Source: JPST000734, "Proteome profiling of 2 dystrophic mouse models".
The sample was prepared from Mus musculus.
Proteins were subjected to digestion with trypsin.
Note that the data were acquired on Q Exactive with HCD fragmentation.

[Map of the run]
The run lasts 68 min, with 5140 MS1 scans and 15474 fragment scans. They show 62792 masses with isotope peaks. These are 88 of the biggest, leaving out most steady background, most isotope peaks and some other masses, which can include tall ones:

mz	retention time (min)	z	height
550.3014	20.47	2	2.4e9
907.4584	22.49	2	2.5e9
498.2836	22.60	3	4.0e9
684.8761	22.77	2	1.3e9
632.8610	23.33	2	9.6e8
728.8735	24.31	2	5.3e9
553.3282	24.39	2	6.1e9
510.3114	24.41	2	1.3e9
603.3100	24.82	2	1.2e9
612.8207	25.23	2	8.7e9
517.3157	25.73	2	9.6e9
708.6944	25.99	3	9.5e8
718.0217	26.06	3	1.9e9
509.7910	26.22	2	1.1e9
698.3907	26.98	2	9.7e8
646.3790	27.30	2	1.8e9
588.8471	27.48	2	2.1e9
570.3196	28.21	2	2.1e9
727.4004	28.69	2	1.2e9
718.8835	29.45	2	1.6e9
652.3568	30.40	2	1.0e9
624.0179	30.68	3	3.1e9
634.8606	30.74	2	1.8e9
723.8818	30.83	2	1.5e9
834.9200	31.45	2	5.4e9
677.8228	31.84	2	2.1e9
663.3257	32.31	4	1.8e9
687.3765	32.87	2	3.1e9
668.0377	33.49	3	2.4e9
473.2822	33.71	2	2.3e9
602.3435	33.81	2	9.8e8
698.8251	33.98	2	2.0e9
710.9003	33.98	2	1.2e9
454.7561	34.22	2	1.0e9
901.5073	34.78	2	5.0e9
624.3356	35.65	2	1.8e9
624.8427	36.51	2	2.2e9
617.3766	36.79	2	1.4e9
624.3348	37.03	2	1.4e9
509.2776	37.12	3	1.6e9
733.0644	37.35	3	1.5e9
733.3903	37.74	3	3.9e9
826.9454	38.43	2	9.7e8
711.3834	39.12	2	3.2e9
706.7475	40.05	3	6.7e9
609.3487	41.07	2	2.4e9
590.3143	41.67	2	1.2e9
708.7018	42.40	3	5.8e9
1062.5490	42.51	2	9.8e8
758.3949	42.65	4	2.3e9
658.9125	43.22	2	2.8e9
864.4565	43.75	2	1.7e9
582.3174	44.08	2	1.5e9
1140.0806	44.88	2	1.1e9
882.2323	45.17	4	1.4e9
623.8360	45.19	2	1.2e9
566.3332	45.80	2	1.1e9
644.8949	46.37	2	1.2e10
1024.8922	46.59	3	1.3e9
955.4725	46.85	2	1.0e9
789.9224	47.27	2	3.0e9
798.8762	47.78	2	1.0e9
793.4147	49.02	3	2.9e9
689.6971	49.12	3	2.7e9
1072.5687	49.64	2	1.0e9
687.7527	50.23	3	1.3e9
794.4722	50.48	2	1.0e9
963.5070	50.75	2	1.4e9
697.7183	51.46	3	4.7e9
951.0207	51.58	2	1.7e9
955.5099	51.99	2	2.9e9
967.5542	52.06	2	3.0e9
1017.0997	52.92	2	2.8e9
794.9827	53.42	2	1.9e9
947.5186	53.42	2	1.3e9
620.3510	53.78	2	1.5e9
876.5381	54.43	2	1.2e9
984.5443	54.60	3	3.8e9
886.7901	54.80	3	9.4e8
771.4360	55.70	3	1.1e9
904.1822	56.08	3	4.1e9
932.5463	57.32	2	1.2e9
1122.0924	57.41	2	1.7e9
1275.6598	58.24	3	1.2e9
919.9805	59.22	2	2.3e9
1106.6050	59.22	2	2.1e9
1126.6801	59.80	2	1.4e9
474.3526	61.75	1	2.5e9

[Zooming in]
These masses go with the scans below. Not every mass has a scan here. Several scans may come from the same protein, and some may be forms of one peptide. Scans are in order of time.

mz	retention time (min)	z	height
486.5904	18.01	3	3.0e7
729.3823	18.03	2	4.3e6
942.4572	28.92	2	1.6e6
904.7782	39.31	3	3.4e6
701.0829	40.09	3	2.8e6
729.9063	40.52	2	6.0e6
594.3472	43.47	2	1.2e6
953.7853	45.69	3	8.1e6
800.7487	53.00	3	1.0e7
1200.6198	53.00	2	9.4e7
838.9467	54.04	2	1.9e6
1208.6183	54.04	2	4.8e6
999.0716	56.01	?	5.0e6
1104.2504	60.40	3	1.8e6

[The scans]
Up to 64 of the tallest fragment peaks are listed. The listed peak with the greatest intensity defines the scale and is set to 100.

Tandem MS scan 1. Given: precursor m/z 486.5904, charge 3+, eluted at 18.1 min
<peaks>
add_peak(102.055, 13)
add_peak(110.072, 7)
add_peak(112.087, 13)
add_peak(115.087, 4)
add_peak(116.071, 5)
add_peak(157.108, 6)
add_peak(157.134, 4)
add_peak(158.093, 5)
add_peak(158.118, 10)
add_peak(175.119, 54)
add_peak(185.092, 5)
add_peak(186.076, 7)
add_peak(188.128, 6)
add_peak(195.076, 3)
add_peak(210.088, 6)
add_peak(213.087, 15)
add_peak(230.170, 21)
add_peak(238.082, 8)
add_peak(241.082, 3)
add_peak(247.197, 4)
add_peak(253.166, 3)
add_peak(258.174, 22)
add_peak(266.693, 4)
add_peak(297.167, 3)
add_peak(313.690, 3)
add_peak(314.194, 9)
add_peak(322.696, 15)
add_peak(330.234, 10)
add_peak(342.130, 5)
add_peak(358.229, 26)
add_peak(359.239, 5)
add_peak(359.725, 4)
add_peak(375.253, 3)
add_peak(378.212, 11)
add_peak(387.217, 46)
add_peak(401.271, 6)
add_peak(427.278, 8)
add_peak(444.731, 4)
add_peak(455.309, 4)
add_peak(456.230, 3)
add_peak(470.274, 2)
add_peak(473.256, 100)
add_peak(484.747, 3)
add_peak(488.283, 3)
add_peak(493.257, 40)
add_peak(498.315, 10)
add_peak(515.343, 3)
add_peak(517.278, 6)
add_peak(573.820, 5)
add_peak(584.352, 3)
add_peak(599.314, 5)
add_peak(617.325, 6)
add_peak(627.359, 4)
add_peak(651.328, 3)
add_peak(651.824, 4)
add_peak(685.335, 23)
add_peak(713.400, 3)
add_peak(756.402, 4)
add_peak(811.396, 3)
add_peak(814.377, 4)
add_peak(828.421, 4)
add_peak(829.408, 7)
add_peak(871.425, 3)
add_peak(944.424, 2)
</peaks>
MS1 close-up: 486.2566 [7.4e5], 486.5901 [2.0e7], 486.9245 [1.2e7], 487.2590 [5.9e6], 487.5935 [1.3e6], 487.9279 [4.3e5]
Peptide call: [+229.1629]-QDPDEEALRR
Confidence: confident, 99%
Source protein: LIM domain-binding protein 3 (Ldb3, Q9JKS4)
Annotated peaks: 175.119 y1 | 515.343 y4 | 258.174 y4(2+) | 322.696 y5(2+) | 387.217 y6(2+) | 444.731 y7(2+) | 493.257 y8(2+) | 358.229 b1 | 473.256 b2 | 685.335 b4 | 814.377 b5 | 157.108 y1-18 | 158.093 y1-17 | 314.194 y2-17 | 427.278 y3-17 | 498.315 y4-17 | 627.359 y5-17 | 313.690 y5-18(2+) | 756.402 y6-17 | 378.212 y6-18(2+) | 871.425 y7-17 | 484.747 y8-17(2+) | 456.230 b2-17 | 330.234 a1 | 185.092 int DP-28 | 213.087 int DP | 342.130 int PDE | 470.274 int EALR | 102.055 E immonium | 112.087 R-17 immonium | 230.170 tag ion

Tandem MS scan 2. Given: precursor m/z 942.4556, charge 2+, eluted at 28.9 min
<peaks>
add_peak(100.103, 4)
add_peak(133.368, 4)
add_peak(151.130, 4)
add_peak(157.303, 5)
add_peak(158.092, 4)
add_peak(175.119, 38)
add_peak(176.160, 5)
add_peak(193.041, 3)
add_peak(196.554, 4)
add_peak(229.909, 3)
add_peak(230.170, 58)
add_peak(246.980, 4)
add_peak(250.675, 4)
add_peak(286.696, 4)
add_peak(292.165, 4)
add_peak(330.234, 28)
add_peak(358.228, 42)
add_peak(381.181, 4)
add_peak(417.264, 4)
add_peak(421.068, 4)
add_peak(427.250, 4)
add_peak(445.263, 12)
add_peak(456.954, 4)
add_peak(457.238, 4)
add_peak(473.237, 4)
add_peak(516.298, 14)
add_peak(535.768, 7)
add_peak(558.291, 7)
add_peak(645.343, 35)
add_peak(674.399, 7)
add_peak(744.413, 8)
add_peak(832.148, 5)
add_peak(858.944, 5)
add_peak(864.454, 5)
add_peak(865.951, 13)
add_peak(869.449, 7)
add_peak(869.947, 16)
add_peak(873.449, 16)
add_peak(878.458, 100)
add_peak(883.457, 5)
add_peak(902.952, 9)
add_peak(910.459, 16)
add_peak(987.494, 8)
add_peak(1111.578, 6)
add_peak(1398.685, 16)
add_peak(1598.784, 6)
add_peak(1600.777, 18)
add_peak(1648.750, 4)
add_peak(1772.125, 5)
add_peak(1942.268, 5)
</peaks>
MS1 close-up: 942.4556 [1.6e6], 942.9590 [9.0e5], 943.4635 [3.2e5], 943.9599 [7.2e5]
Peptide call: [+229.1629]-QSAEVENM[+15.9949]M[+15.9949]ISVER
Confidence: confident, 99%
Source protein: ATP-binding cassette sub-family C member 4 (Abcc4, E9Q236)
Annotated peaks: 175.119 y1 | 358.228 b1 | 445.263 b2 | 516.298 b3 | 645.343 b4 | 744.413 b5 | 873.449 b6 | 987.494 b7 | 158.092 y1-17 | 473.237 y4-17 | 427.250 b2-18 | 330.234 a1 | 417.264 a2 | 910.459 parent-64(2+) | 230.170 tag ion

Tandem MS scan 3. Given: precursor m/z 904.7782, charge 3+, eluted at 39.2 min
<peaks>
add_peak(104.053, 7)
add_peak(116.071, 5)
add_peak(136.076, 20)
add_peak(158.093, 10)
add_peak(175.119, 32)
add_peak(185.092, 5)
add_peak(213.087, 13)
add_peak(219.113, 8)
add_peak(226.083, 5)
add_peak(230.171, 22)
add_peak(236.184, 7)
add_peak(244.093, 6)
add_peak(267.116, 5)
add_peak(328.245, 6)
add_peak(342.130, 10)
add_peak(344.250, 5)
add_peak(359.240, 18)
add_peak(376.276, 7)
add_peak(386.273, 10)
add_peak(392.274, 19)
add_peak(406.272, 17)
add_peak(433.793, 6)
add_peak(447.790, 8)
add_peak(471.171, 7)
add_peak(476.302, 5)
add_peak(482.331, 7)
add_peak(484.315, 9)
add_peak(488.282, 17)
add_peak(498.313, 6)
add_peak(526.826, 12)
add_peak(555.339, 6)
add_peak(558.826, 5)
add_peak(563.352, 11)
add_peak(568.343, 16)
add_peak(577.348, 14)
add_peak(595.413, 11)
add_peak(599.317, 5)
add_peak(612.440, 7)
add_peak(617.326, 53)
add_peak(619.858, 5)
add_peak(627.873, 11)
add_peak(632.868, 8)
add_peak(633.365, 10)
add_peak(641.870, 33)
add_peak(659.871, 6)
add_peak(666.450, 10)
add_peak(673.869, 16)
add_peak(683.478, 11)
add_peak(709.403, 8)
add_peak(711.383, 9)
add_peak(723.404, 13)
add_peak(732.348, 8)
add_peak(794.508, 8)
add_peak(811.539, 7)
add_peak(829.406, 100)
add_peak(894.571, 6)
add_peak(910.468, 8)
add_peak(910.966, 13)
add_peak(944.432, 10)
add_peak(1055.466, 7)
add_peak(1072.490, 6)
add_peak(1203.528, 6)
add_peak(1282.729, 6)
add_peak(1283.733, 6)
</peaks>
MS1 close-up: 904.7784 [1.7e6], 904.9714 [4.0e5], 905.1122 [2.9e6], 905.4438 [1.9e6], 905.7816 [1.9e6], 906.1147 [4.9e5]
Peptide call: [+229.1629]-RILAQM[+15.9949]TGTEYMQDPDEEALR
Confidence: confident, 99%
Source protein: LIM domain-binding protein 3 (Ldb3, Q9JKS4)
Annotated peaks: 175.119 y1 | 359.240 y3 | 488.282 y4 | 617.326 y5 | 732.348 y6 | 829.406 y7 | 944.432 y8 | 1072.490 y9 | 1203.528 y10 | 386.273 b1 | 612.440 b3 | 683.478 b4 | 811.539 b5 | 406.272 b5(2+) | 558.826 b8(2+) | 673.869 b10(2+) | 158.093 y1-17 | 599.317 y5-18 | 1055.466 y9-17 | 482.331 b2-17 | 595.413 b3-17 | 666.450 b4-17 | 794.508 b5-17 | 894.571 b6-64 | 1282.729 b10-64 | 185.092 int DP-28 | 213.087 int DP | 244.093 int QD | 342.130 int PDE | 471.171 int PDEE | 104.053 M immonium | 136.076 Y immonium | 230.171 tag ion | 1283.733 b10-64 isotope

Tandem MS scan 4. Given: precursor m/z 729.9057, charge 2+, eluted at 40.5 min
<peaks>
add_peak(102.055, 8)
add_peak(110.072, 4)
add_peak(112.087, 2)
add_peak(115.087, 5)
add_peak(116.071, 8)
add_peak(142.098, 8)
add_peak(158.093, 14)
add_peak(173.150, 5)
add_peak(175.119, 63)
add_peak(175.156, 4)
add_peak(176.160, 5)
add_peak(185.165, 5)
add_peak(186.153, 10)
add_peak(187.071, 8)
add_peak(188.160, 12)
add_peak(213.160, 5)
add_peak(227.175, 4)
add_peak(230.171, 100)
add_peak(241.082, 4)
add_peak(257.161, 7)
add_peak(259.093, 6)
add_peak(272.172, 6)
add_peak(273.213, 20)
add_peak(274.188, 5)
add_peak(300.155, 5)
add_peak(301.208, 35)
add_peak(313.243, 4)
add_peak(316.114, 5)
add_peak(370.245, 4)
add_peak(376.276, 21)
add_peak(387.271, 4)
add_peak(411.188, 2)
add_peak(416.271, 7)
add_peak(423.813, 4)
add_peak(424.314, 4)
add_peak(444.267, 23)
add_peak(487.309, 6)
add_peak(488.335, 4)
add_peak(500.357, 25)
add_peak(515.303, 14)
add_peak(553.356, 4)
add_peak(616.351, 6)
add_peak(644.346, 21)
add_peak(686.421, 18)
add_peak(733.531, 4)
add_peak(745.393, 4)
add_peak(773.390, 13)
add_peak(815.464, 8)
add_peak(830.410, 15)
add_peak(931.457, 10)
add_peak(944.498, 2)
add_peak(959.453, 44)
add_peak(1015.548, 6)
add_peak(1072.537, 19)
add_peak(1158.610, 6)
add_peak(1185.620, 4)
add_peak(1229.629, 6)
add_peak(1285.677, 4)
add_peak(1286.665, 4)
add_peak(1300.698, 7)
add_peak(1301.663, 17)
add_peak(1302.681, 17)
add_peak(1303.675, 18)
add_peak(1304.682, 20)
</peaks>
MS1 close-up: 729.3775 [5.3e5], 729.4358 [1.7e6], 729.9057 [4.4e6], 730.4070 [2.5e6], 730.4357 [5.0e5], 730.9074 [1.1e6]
Peptide call: [+229.1629]-AE[+14.0157]AEEGELLVR
Confidence: probable, 90%
Source protein: Ryanodine receptor 1 (Ryr1, E9PZQ0)
Annotated peaks: 175.119 y1 | 274.188 y2 | 387.271 y3 | 500.357 y4 | 686.421 y6 | 815.464 y7 | 944.498 y8 | 1015.548 y9 | 1158.610 y10 | 301.208 b1 | 444.267 b2 | 515.303 b3 | 644.346 b4 | 773.390 b5 | 830.410 b6 | 959.453 b7 | 1072.537 b8 | 1185.620 b9 | 158.093 y1-17 | 257.161 y2-17 | 370.245 y3-17 | 273.213 a1 | 416.271 a2 | 487.309 a3 | 616.351 a4 | 745.393 a5 | 931.457 a7 | 185.165 int LV-28 | 187.071 int EG | 213.160 int LV | 227.175 int LL | 241.082 int EE-18 | 259.093 int EE | 300.155 int GEL | 316.114 int EEG | 102.055 E immonium | 112.087 R-17 immonium | 230.171 tag ion

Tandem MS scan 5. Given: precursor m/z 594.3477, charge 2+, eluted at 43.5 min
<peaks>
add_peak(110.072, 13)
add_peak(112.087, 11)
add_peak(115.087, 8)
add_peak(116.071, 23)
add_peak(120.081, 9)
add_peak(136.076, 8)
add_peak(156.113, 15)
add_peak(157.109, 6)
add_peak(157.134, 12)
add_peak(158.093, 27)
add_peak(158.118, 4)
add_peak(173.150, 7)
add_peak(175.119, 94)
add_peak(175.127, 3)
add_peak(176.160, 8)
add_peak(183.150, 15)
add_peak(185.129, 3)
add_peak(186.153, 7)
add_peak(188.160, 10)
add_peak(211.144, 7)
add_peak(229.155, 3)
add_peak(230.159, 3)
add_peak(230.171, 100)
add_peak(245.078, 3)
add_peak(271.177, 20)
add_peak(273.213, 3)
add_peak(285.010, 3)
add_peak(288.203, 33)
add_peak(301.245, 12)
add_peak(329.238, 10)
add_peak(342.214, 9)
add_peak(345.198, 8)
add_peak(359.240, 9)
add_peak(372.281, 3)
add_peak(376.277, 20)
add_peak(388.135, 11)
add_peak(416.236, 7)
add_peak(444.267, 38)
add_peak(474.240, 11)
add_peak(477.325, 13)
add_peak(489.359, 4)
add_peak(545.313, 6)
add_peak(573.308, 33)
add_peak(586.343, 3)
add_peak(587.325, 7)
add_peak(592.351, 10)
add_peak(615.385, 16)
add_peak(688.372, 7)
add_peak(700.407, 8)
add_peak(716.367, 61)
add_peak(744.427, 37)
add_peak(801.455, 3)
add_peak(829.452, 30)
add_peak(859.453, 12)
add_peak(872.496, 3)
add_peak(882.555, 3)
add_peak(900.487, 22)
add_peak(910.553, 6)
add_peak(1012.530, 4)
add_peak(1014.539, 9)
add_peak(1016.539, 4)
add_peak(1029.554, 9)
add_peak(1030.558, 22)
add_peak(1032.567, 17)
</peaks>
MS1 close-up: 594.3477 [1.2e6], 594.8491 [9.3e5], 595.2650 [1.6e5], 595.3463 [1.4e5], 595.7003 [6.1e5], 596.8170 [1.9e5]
Peptide call: [+229.1629]-VDEE[+14.0157]IALR
Confidence: probable, 85%
Source protein: Serine/threonine-protein phosphatase 2B catalytic subunit beta isoform (Ppp3cb, P48453)
Annotated peaks: 175.119 y1 | 288.203 y2 | 359.240 y3 | 615.385 y5 | 744.427 y6 | 859.453 y7 | 329.238 b1 | 444.267 b2 | 573.308 b3 | 716.367 b4 | 829.452 b5 | 900.487 b6 | 157.109 y1-18 | 158.093 y1-17 | 271.177 y2-17 | 342.214 y3-17 | 301.245 a1 | 545.313 a3 | 688.372 a4 | 801.455 a5 | 872.496 a6 | 157.134 int IA-28 | 185.129 int IA | 245.078 int DE | 388.135 int DEE[+14.0157] | 112.087 R-17 immonium | 230.171 tag ion

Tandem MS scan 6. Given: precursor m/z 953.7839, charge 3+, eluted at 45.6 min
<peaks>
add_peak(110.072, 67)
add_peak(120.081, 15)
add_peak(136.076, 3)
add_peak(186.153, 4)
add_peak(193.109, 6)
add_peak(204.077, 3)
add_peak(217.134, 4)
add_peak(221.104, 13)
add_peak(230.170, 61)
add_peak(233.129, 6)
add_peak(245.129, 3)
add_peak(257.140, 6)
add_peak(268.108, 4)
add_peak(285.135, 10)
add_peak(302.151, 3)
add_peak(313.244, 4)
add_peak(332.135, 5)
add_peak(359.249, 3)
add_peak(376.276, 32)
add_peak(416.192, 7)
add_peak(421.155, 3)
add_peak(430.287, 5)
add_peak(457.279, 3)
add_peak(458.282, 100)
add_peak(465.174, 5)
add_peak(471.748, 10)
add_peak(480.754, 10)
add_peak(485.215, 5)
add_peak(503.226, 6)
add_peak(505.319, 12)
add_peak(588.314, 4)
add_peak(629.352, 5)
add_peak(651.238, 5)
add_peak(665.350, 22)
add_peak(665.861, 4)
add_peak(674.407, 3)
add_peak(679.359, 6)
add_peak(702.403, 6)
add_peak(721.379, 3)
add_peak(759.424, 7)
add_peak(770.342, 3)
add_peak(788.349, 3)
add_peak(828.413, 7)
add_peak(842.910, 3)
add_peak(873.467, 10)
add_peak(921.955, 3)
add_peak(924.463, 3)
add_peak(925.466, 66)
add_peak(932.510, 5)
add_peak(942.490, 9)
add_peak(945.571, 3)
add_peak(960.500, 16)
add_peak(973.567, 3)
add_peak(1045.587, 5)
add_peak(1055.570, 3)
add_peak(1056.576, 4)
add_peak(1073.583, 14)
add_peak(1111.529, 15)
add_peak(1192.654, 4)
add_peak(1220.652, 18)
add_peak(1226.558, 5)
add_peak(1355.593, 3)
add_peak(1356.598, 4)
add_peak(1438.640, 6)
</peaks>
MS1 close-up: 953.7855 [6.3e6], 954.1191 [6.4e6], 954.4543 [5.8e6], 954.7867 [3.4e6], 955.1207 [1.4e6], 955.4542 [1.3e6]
Peptide call: [+229.1629]-K[+100.0160]PFGNSLFHM[+15.9949]EDGEPYC[+57.0215]EK[+229.1629]
Confidence: probable, 90%
Source protein: LIM domain-binding protein 3 (Ldb3, Q9JKS4)
Annotated peaks: 376.276 y1 | 505.319 y2 | 665.350 y3 | 828.413 y4 | 925.466 y5 | 1111.529 y7 | 1226.558 y8 | 1355.593 y9 | 458.282 b1 | 702.403 b3 | 759.424 b4 | 873.467 b5 | 960.500 b6 | 480.754 b6(2+) | 1073.583 b7 | 1220.652 b8 | 679.359 b9(2+) | 359.249 y1-17 | 1438.640 y10-64 | 942.490 b6-18 | 471.748 b6-18(2+) | 1055.570 b7-18 | 430.287 a1 | 674.407 a3 | 932.510 a6 | 1045.587 a7 | 1192.654 a8 | 217.134 int PF-28 | 245.129 int PF | 257.140 int FH-28 | 285.135 int FH | 302.151 int PFG | 416.192 int PFGN | 421.155 int PYC[+57.0215] | 503.226 int PFGNS | 110.072 H immonium | 120.081 F immonium | 136.076 Y immonium | 230.170 tag ion | 1056.576 b7-18 isotope | 1356.598 y9 isotope

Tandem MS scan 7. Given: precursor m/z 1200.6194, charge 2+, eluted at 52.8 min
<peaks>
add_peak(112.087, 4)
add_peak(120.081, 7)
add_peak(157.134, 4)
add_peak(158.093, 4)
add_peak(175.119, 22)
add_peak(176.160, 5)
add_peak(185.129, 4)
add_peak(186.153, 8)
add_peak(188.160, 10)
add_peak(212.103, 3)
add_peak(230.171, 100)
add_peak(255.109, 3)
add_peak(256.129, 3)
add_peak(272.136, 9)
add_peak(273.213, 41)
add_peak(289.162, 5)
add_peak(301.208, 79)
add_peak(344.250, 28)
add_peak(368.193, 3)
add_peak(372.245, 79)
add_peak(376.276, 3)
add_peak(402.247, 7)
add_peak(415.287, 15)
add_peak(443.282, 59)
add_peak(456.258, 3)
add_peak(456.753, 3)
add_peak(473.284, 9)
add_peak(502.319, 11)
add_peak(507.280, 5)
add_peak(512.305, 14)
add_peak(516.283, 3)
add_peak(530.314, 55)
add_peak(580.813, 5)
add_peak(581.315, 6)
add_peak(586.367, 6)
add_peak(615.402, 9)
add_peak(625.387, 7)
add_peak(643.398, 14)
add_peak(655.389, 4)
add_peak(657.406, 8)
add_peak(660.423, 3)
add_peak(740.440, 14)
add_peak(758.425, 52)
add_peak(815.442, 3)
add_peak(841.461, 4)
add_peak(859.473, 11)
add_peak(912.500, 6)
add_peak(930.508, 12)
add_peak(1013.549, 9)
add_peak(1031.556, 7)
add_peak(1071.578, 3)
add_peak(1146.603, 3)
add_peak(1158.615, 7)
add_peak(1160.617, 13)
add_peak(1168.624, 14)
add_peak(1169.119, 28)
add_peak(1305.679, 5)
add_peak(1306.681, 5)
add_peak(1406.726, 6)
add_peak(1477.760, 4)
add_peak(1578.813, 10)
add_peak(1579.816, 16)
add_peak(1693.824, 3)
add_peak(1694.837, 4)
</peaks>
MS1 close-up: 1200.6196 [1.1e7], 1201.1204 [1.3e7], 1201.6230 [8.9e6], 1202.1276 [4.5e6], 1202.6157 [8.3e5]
Peptide call: [+229.1629]-AAASLDTATFSTTEM[+15.9949]ALALNR
Confidence: confident, 99%
Source protein: Ryanodine receptor 1 (Ryr1, E9PZQ0)
Annotated peaks: 175.119 y1 | 289.162 y2 | 402.247 y3 | 473.284 y4 | 586.367 y5 | 657.406 y6 | 301.208 b1 | 372.245 b2 | 443.282 b3 | 530.314 b4 | 643.398 b5 | 758.425 b6 | 859.473 b7 | 930.508 b8 | 1031.556 b9 | 158.093 y1-17 | 272.136 y2-17 | 456.258 y4-17 | 740.440 y7-64 | 1071.578 y10-64 | 1158.615 y11-64 | 1305.679 y12-64 | 1406.726 y13-64 | 1477.760 y14-64 | 1578.813 y15-64 | 512.305 b4-18 | 625.387 b5-18 | 841.461 b7-18 | 912.500 b8-18 | 1013.549 b9-18 | 1160.617 b10-18 | 273.213 a1 | 344.250 a2 | 415.287 a3 | 502.319 a4 | 615.402 a5 | 1168.624 parent-64(2+) | 157.134 int AL-28 | 185.129 int AL | 112.087 R-17 immonium | 120.081 F immonium | 230.171 tag ion | 1169.119 parent-64(2+) isotope | 1306.681 y12-64 isotope | 1579.816 y15-64 isotope

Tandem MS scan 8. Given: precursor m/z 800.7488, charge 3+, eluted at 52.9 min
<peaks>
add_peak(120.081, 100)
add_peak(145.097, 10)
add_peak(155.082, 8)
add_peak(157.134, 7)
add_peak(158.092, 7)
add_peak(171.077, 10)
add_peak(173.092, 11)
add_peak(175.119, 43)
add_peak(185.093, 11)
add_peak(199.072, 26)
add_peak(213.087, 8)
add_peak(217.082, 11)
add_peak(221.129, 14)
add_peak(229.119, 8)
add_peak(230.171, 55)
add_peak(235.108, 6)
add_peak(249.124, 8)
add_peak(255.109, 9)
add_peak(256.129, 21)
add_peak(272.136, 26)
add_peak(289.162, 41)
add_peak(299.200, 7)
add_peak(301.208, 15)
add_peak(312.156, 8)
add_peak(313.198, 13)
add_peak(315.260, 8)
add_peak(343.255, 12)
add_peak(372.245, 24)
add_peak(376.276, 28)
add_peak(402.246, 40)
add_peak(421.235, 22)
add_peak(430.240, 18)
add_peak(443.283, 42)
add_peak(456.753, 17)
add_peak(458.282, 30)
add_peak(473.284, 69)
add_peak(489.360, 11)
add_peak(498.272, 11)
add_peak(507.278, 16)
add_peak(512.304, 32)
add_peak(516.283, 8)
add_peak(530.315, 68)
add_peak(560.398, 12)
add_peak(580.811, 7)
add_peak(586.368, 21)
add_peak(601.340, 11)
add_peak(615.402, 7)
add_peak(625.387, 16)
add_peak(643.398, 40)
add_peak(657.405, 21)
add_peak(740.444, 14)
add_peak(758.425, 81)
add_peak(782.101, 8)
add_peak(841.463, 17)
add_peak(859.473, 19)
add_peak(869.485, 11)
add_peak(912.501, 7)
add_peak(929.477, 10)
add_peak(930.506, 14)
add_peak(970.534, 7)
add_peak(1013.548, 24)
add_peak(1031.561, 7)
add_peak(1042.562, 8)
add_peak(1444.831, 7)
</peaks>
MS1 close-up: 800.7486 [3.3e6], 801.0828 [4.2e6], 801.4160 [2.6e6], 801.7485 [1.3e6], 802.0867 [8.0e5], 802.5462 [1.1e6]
The same neutral mass as scan 7, at another charge and at about the same time. Shared peaks include that scan's b8, b9, y1, y2, y3, y4, y5 and y6.
Peptide call: [+229.1629]-AAASLDTATFSTTEM[+15.9949]ALALNR
Confidence: confident, 99%
Source protein: Ryanodine receptor 1 (Ryr1, E9PZQ0)
Annotated peaks: 175.119 y1 | 289.162 y2 | 402.246 y3 | 473.284 y4 | 586.368 y5 | 657.405 y6 | 301.208 b1 | 372.245 b2 | 443.283 b3 | 530.315 b4 | 643.398 b5 | 758.425 b6 | 859.473 b7 | 930.506 b8 | 1031.561 b9 | 158.092 y1-17 | 272.136 y2-17 | 740.444 y7-64 | 869.485 y8-64 | 970.534 y9-64 | 512.304 b4-18 | 625.387 b5-18 | 841.463 b7-18 | 912.501 b8-18 | 1013.548 b9-18 | 615.402 a5 | 145.097 int TA-28 | 155.082 int TA-18 | 173.092 int TA | 199.072 int DT-18 | 217.082 int DT | 221.129 int TF-28 | 229.119 int LD | 235.108 int FS | 249.124 int TF | 120.081 F immonium | 230.171 tag ion

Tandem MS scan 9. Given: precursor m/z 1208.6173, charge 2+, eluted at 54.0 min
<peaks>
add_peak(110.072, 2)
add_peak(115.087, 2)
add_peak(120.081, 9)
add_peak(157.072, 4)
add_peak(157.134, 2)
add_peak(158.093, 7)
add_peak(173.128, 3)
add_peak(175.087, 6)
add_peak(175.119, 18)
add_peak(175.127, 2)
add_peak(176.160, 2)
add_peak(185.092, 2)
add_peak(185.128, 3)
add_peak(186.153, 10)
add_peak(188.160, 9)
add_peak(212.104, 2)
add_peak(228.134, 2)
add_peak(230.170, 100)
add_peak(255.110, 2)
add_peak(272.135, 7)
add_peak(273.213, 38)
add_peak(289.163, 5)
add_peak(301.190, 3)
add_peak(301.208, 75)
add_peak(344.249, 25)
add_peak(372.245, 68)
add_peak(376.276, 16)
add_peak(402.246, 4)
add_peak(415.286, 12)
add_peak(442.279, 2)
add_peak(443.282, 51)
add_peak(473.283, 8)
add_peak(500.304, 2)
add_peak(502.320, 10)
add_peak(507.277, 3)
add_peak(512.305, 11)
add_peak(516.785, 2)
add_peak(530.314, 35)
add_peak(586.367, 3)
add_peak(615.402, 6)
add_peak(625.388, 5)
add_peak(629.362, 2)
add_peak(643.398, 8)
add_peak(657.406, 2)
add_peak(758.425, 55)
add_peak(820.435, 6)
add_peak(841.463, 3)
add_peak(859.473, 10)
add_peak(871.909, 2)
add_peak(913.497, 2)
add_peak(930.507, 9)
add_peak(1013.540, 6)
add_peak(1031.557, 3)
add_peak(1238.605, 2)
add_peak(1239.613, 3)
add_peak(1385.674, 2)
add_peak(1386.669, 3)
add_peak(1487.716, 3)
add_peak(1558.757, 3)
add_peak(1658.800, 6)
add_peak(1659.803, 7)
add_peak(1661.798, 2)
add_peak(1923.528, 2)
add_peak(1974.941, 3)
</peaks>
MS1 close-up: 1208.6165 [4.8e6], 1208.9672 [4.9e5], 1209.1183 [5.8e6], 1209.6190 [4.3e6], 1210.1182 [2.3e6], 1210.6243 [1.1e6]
Compared with scan 8, the neutral mass is about 16.00 Da heavier. Shared peaks include that scan's b8, b9, y1, y2, y3, y4, y5 and y6.
Peptide call: [+229.1629]-AAASLDTATFSTTEM[+31.9898]ALALNR
Confidence: probable, 90%
Source protein: Ryanodine receptor 1 (Ryr1, E9PZQ0)
Annotated peaks: 175.119 y1 | 289.163 y2 | 402.246 y3 | 473.283 y4 | 586.367 y5 | 657.406 y6 | 820.435 y7 | 1238.605 y11 | 1385.674 y12 | 1658.800 y15 | 301.208 b1 | 372.245 b2 | 443.282 b3 | 530.314 b4 | 643.398 b5 | 758.425 b6 | 859.473 b7 | 930.507 b8 | 1031.557 b9 | 158.093 y1-17 | 272.135 y2-17 | 512.305 b4-18 | 625.388 b5-18 | 841.463 b7-18 | 1013.540 b9-18 | 273.213 a1 | 344.249 a2 | 415.286 a3 | 502.320 a4 | 615.402 a5 | 157.134 int AL-28 | 185.128 int AL | 228.134 int LN | 120.081 F immonium | 230.170 tag ion | 1239.613 y11 isotope | 1386.669 y12 isotope | 1659.803 y15 isotope

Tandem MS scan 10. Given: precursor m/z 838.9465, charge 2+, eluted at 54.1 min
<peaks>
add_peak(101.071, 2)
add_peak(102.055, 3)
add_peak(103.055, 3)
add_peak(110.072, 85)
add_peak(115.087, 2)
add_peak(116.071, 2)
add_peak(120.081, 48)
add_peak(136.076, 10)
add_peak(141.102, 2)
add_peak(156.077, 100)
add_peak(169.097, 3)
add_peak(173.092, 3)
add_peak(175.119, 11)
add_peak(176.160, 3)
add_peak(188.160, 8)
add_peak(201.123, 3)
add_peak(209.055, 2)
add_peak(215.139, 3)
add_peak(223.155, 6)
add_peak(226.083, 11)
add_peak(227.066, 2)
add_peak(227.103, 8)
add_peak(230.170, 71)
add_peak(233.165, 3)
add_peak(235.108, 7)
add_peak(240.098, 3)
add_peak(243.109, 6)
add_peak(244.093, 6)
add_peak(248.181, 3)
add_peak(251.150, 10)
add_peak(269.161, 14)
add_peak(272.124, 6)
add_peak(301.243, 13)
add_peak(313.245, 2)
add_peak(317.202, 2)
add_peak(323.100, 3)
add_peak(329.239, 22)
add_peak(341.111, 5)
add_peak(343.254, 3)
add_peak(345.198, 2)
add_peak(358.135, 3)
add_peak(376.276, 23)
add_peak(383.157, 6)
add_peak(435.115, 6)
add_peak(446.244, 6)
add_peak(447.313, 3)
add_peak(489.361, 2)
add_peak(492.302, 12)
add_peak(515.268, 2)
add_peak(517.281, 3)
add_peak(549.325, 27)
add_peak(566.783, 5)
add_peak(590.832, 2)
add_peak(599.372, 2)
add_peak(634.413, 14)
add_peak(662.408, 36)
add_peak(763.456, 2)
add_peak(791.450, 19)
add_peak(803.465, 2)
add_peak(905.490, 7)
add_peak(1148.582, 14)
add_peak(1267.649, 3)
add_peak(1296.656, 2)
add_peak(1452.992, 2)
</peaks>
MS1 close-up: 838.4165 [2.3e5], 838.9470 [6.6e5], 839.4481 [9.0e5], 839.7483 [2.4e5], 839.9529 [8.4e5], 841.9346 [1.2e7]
Peptide call: [+229.1629]-VYGIENQDFLLH
Confidence: confident, 99%
Source protein: Ryanodine receptor 1 (Ryr1, E9PZQ0)
Annotated peaks: 156.077 y1 | 269.161 y2 | 329.239 b1 | 492.302 b2 | 549.325 b3 | 662.408 b4 | 791.450 b5 | 905.490 b6 | 1148.582 b8 | 251.150 y2-18 | 301.243 a1 | 634.413 a4 | 763.456 a5 | 226.083 int EN-18 | 243.109 int NQ | 244.093 int EN | 358.135 int NQD | 101.071 Q immonium | 102.055 E immonium | 110.072 H immonium | 120.081 F immonium | 136.076 Y immonium | 230.170 tag ion

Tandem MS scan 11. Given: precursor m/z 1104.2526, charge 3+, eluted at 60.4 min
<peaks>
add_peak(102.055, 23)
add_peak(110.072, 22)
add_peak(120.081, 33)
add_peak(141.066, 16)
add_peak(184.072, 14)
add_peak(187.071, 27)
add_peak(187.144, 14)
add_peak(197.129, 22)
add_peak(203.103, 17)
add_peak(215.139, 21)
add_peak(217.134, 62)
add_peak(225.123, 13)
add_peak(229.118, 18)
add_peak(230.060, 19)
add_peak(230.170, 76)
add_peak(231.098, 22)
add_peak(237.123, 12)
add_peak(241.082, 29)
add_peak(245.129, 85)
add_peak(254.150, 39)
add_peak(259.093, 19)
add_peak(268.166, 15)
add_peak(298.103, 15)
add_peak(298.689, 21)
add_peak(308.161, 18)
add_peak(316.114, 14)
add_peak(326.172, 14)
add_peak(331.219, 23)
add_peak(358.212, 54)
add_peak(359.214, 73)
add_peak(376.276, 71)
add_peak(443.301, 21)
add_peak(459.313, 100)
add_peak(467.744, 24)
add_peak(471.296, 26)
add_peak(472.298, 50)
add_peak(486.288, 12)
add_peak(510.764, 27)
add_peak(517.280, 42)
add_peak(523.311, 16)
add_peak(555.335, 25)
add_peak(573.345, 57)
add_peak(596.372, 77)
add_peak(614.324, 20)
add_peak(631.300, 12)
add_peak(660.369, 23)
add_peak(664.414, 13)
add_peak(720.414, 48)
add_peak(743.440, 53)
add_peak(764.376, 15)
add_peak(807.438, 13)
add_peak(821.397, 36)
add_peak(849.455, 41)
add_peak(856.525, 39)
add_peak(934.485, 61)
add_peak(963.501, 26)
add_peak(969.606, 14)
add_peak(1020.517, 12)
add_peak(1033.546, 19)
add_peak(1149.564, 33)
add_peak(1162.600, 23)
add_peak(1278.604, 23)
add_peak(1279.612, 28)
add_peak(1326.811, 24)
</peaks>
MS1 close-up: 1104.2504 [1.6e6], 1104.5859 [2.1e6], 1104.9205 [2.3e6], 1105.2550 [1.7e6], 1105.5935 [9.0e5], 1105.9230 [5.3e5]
Peptide call: [+229.1629]-EITFENGEELTEEGLPFLILFHM[+15.9949]K[+229.1629]
Confidence: confident, 99%
Source protein: Endoplasmic reticulum resident protein 44 (Erp44, Q9D1Q6)
Annotated peaks: 376.276 y1 | 523.311 y2 | 660.369 y3 | 807.438 y4 | 359.214 b1 | 472.298 b2 | 573.345 b3 | 720.414 b4 | 849.455 b5 | 963.501 b6 | 1020.517 b7 | 1149.564 b8 | 1278.604 b9 | 459.313 y2-64 | 596.372 y3-64 | 743.440 y4-64 | 856.525 y5-64 | 969.606 y6-64 | 1326.811 y9-64 | 555.335 b3-18 | 331.219 a1 | 268.166 int GLP | 298.103 int GEE-18 | 316.114 int GEE | 358.212 int LPF | 471.296 int LPFL | 102.055 E immonium | 110.072 H immonium | 120.081 F immonium | 230.170 tag ion | 1279.612 b9 isotope

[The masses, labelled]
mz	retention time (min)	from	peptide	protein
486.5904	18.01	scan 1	[+229.1629]-QDPDEEALRR	Ldb3
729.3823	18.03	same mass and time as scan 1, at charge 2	[+229.1629]-QDPDEEALRR	Ldb3
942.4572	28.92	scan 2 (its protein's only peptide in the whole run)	[+229.1629]-QSAEVENM[+15.9949]M[+15.9949]ISVER	Abcc4 (rests on one peptide)
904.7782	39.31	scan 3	[+229.1629]-RILAQM[+15.9949]TGTEYMQDPDEEALR	Ldb3
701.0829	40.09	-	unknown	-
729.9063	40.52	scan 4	[+229.1629]-AE[+14.0157]AEEGELLVR	Ryr1
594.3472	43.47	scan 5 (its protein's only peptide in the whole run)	[+229.1629]-VDEE[+14.0157]IALR	Ppp3cb (rests on one peptide)
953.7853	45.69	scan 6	[+229.1629]-K[+100.0160]PFGNSLFHM[+15.9949]EDGEPYC[+57.0215]EK[+229.1629]	Ldb3
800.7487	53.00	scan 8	[+229.1629]-AAASLDTATFSTTEM[+15.9949]ALALNR	Ryr1
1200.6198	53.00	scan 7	[+229.1629]-AAASLDTATFSTTEM[+15.9949]ALALNR	Ryr1
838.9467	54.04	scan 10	[+229.1629]-VYGIENQDFLLH	Ryr1
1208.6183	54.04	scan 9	[+229.1629]-AAASLDTATFSTTEM[+31.9898]ALALNR	Ryr1
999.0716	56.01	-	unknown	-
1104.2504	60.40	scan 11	[+229.1629]-EITFENGEELTEEGLPFLILFHM[+15.9949]K[+229.1629]	Erp44

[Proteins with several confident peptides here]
- Scans 1, 3 and 6: 3 peptides of LIM domain-binding protein 3 (Ldb3, Q9JKS4). These scans cover residues 273-294 and 637-655 of its 723 residues.
- Scans 4, 7, 8, 9 and 10: 3 peptides of Ryanodine receptor 1 (Ryr1, E9PZQ0). These scans cover residues 2510-2521, 2533-2553 and 3386-3396 of its 5035 residues.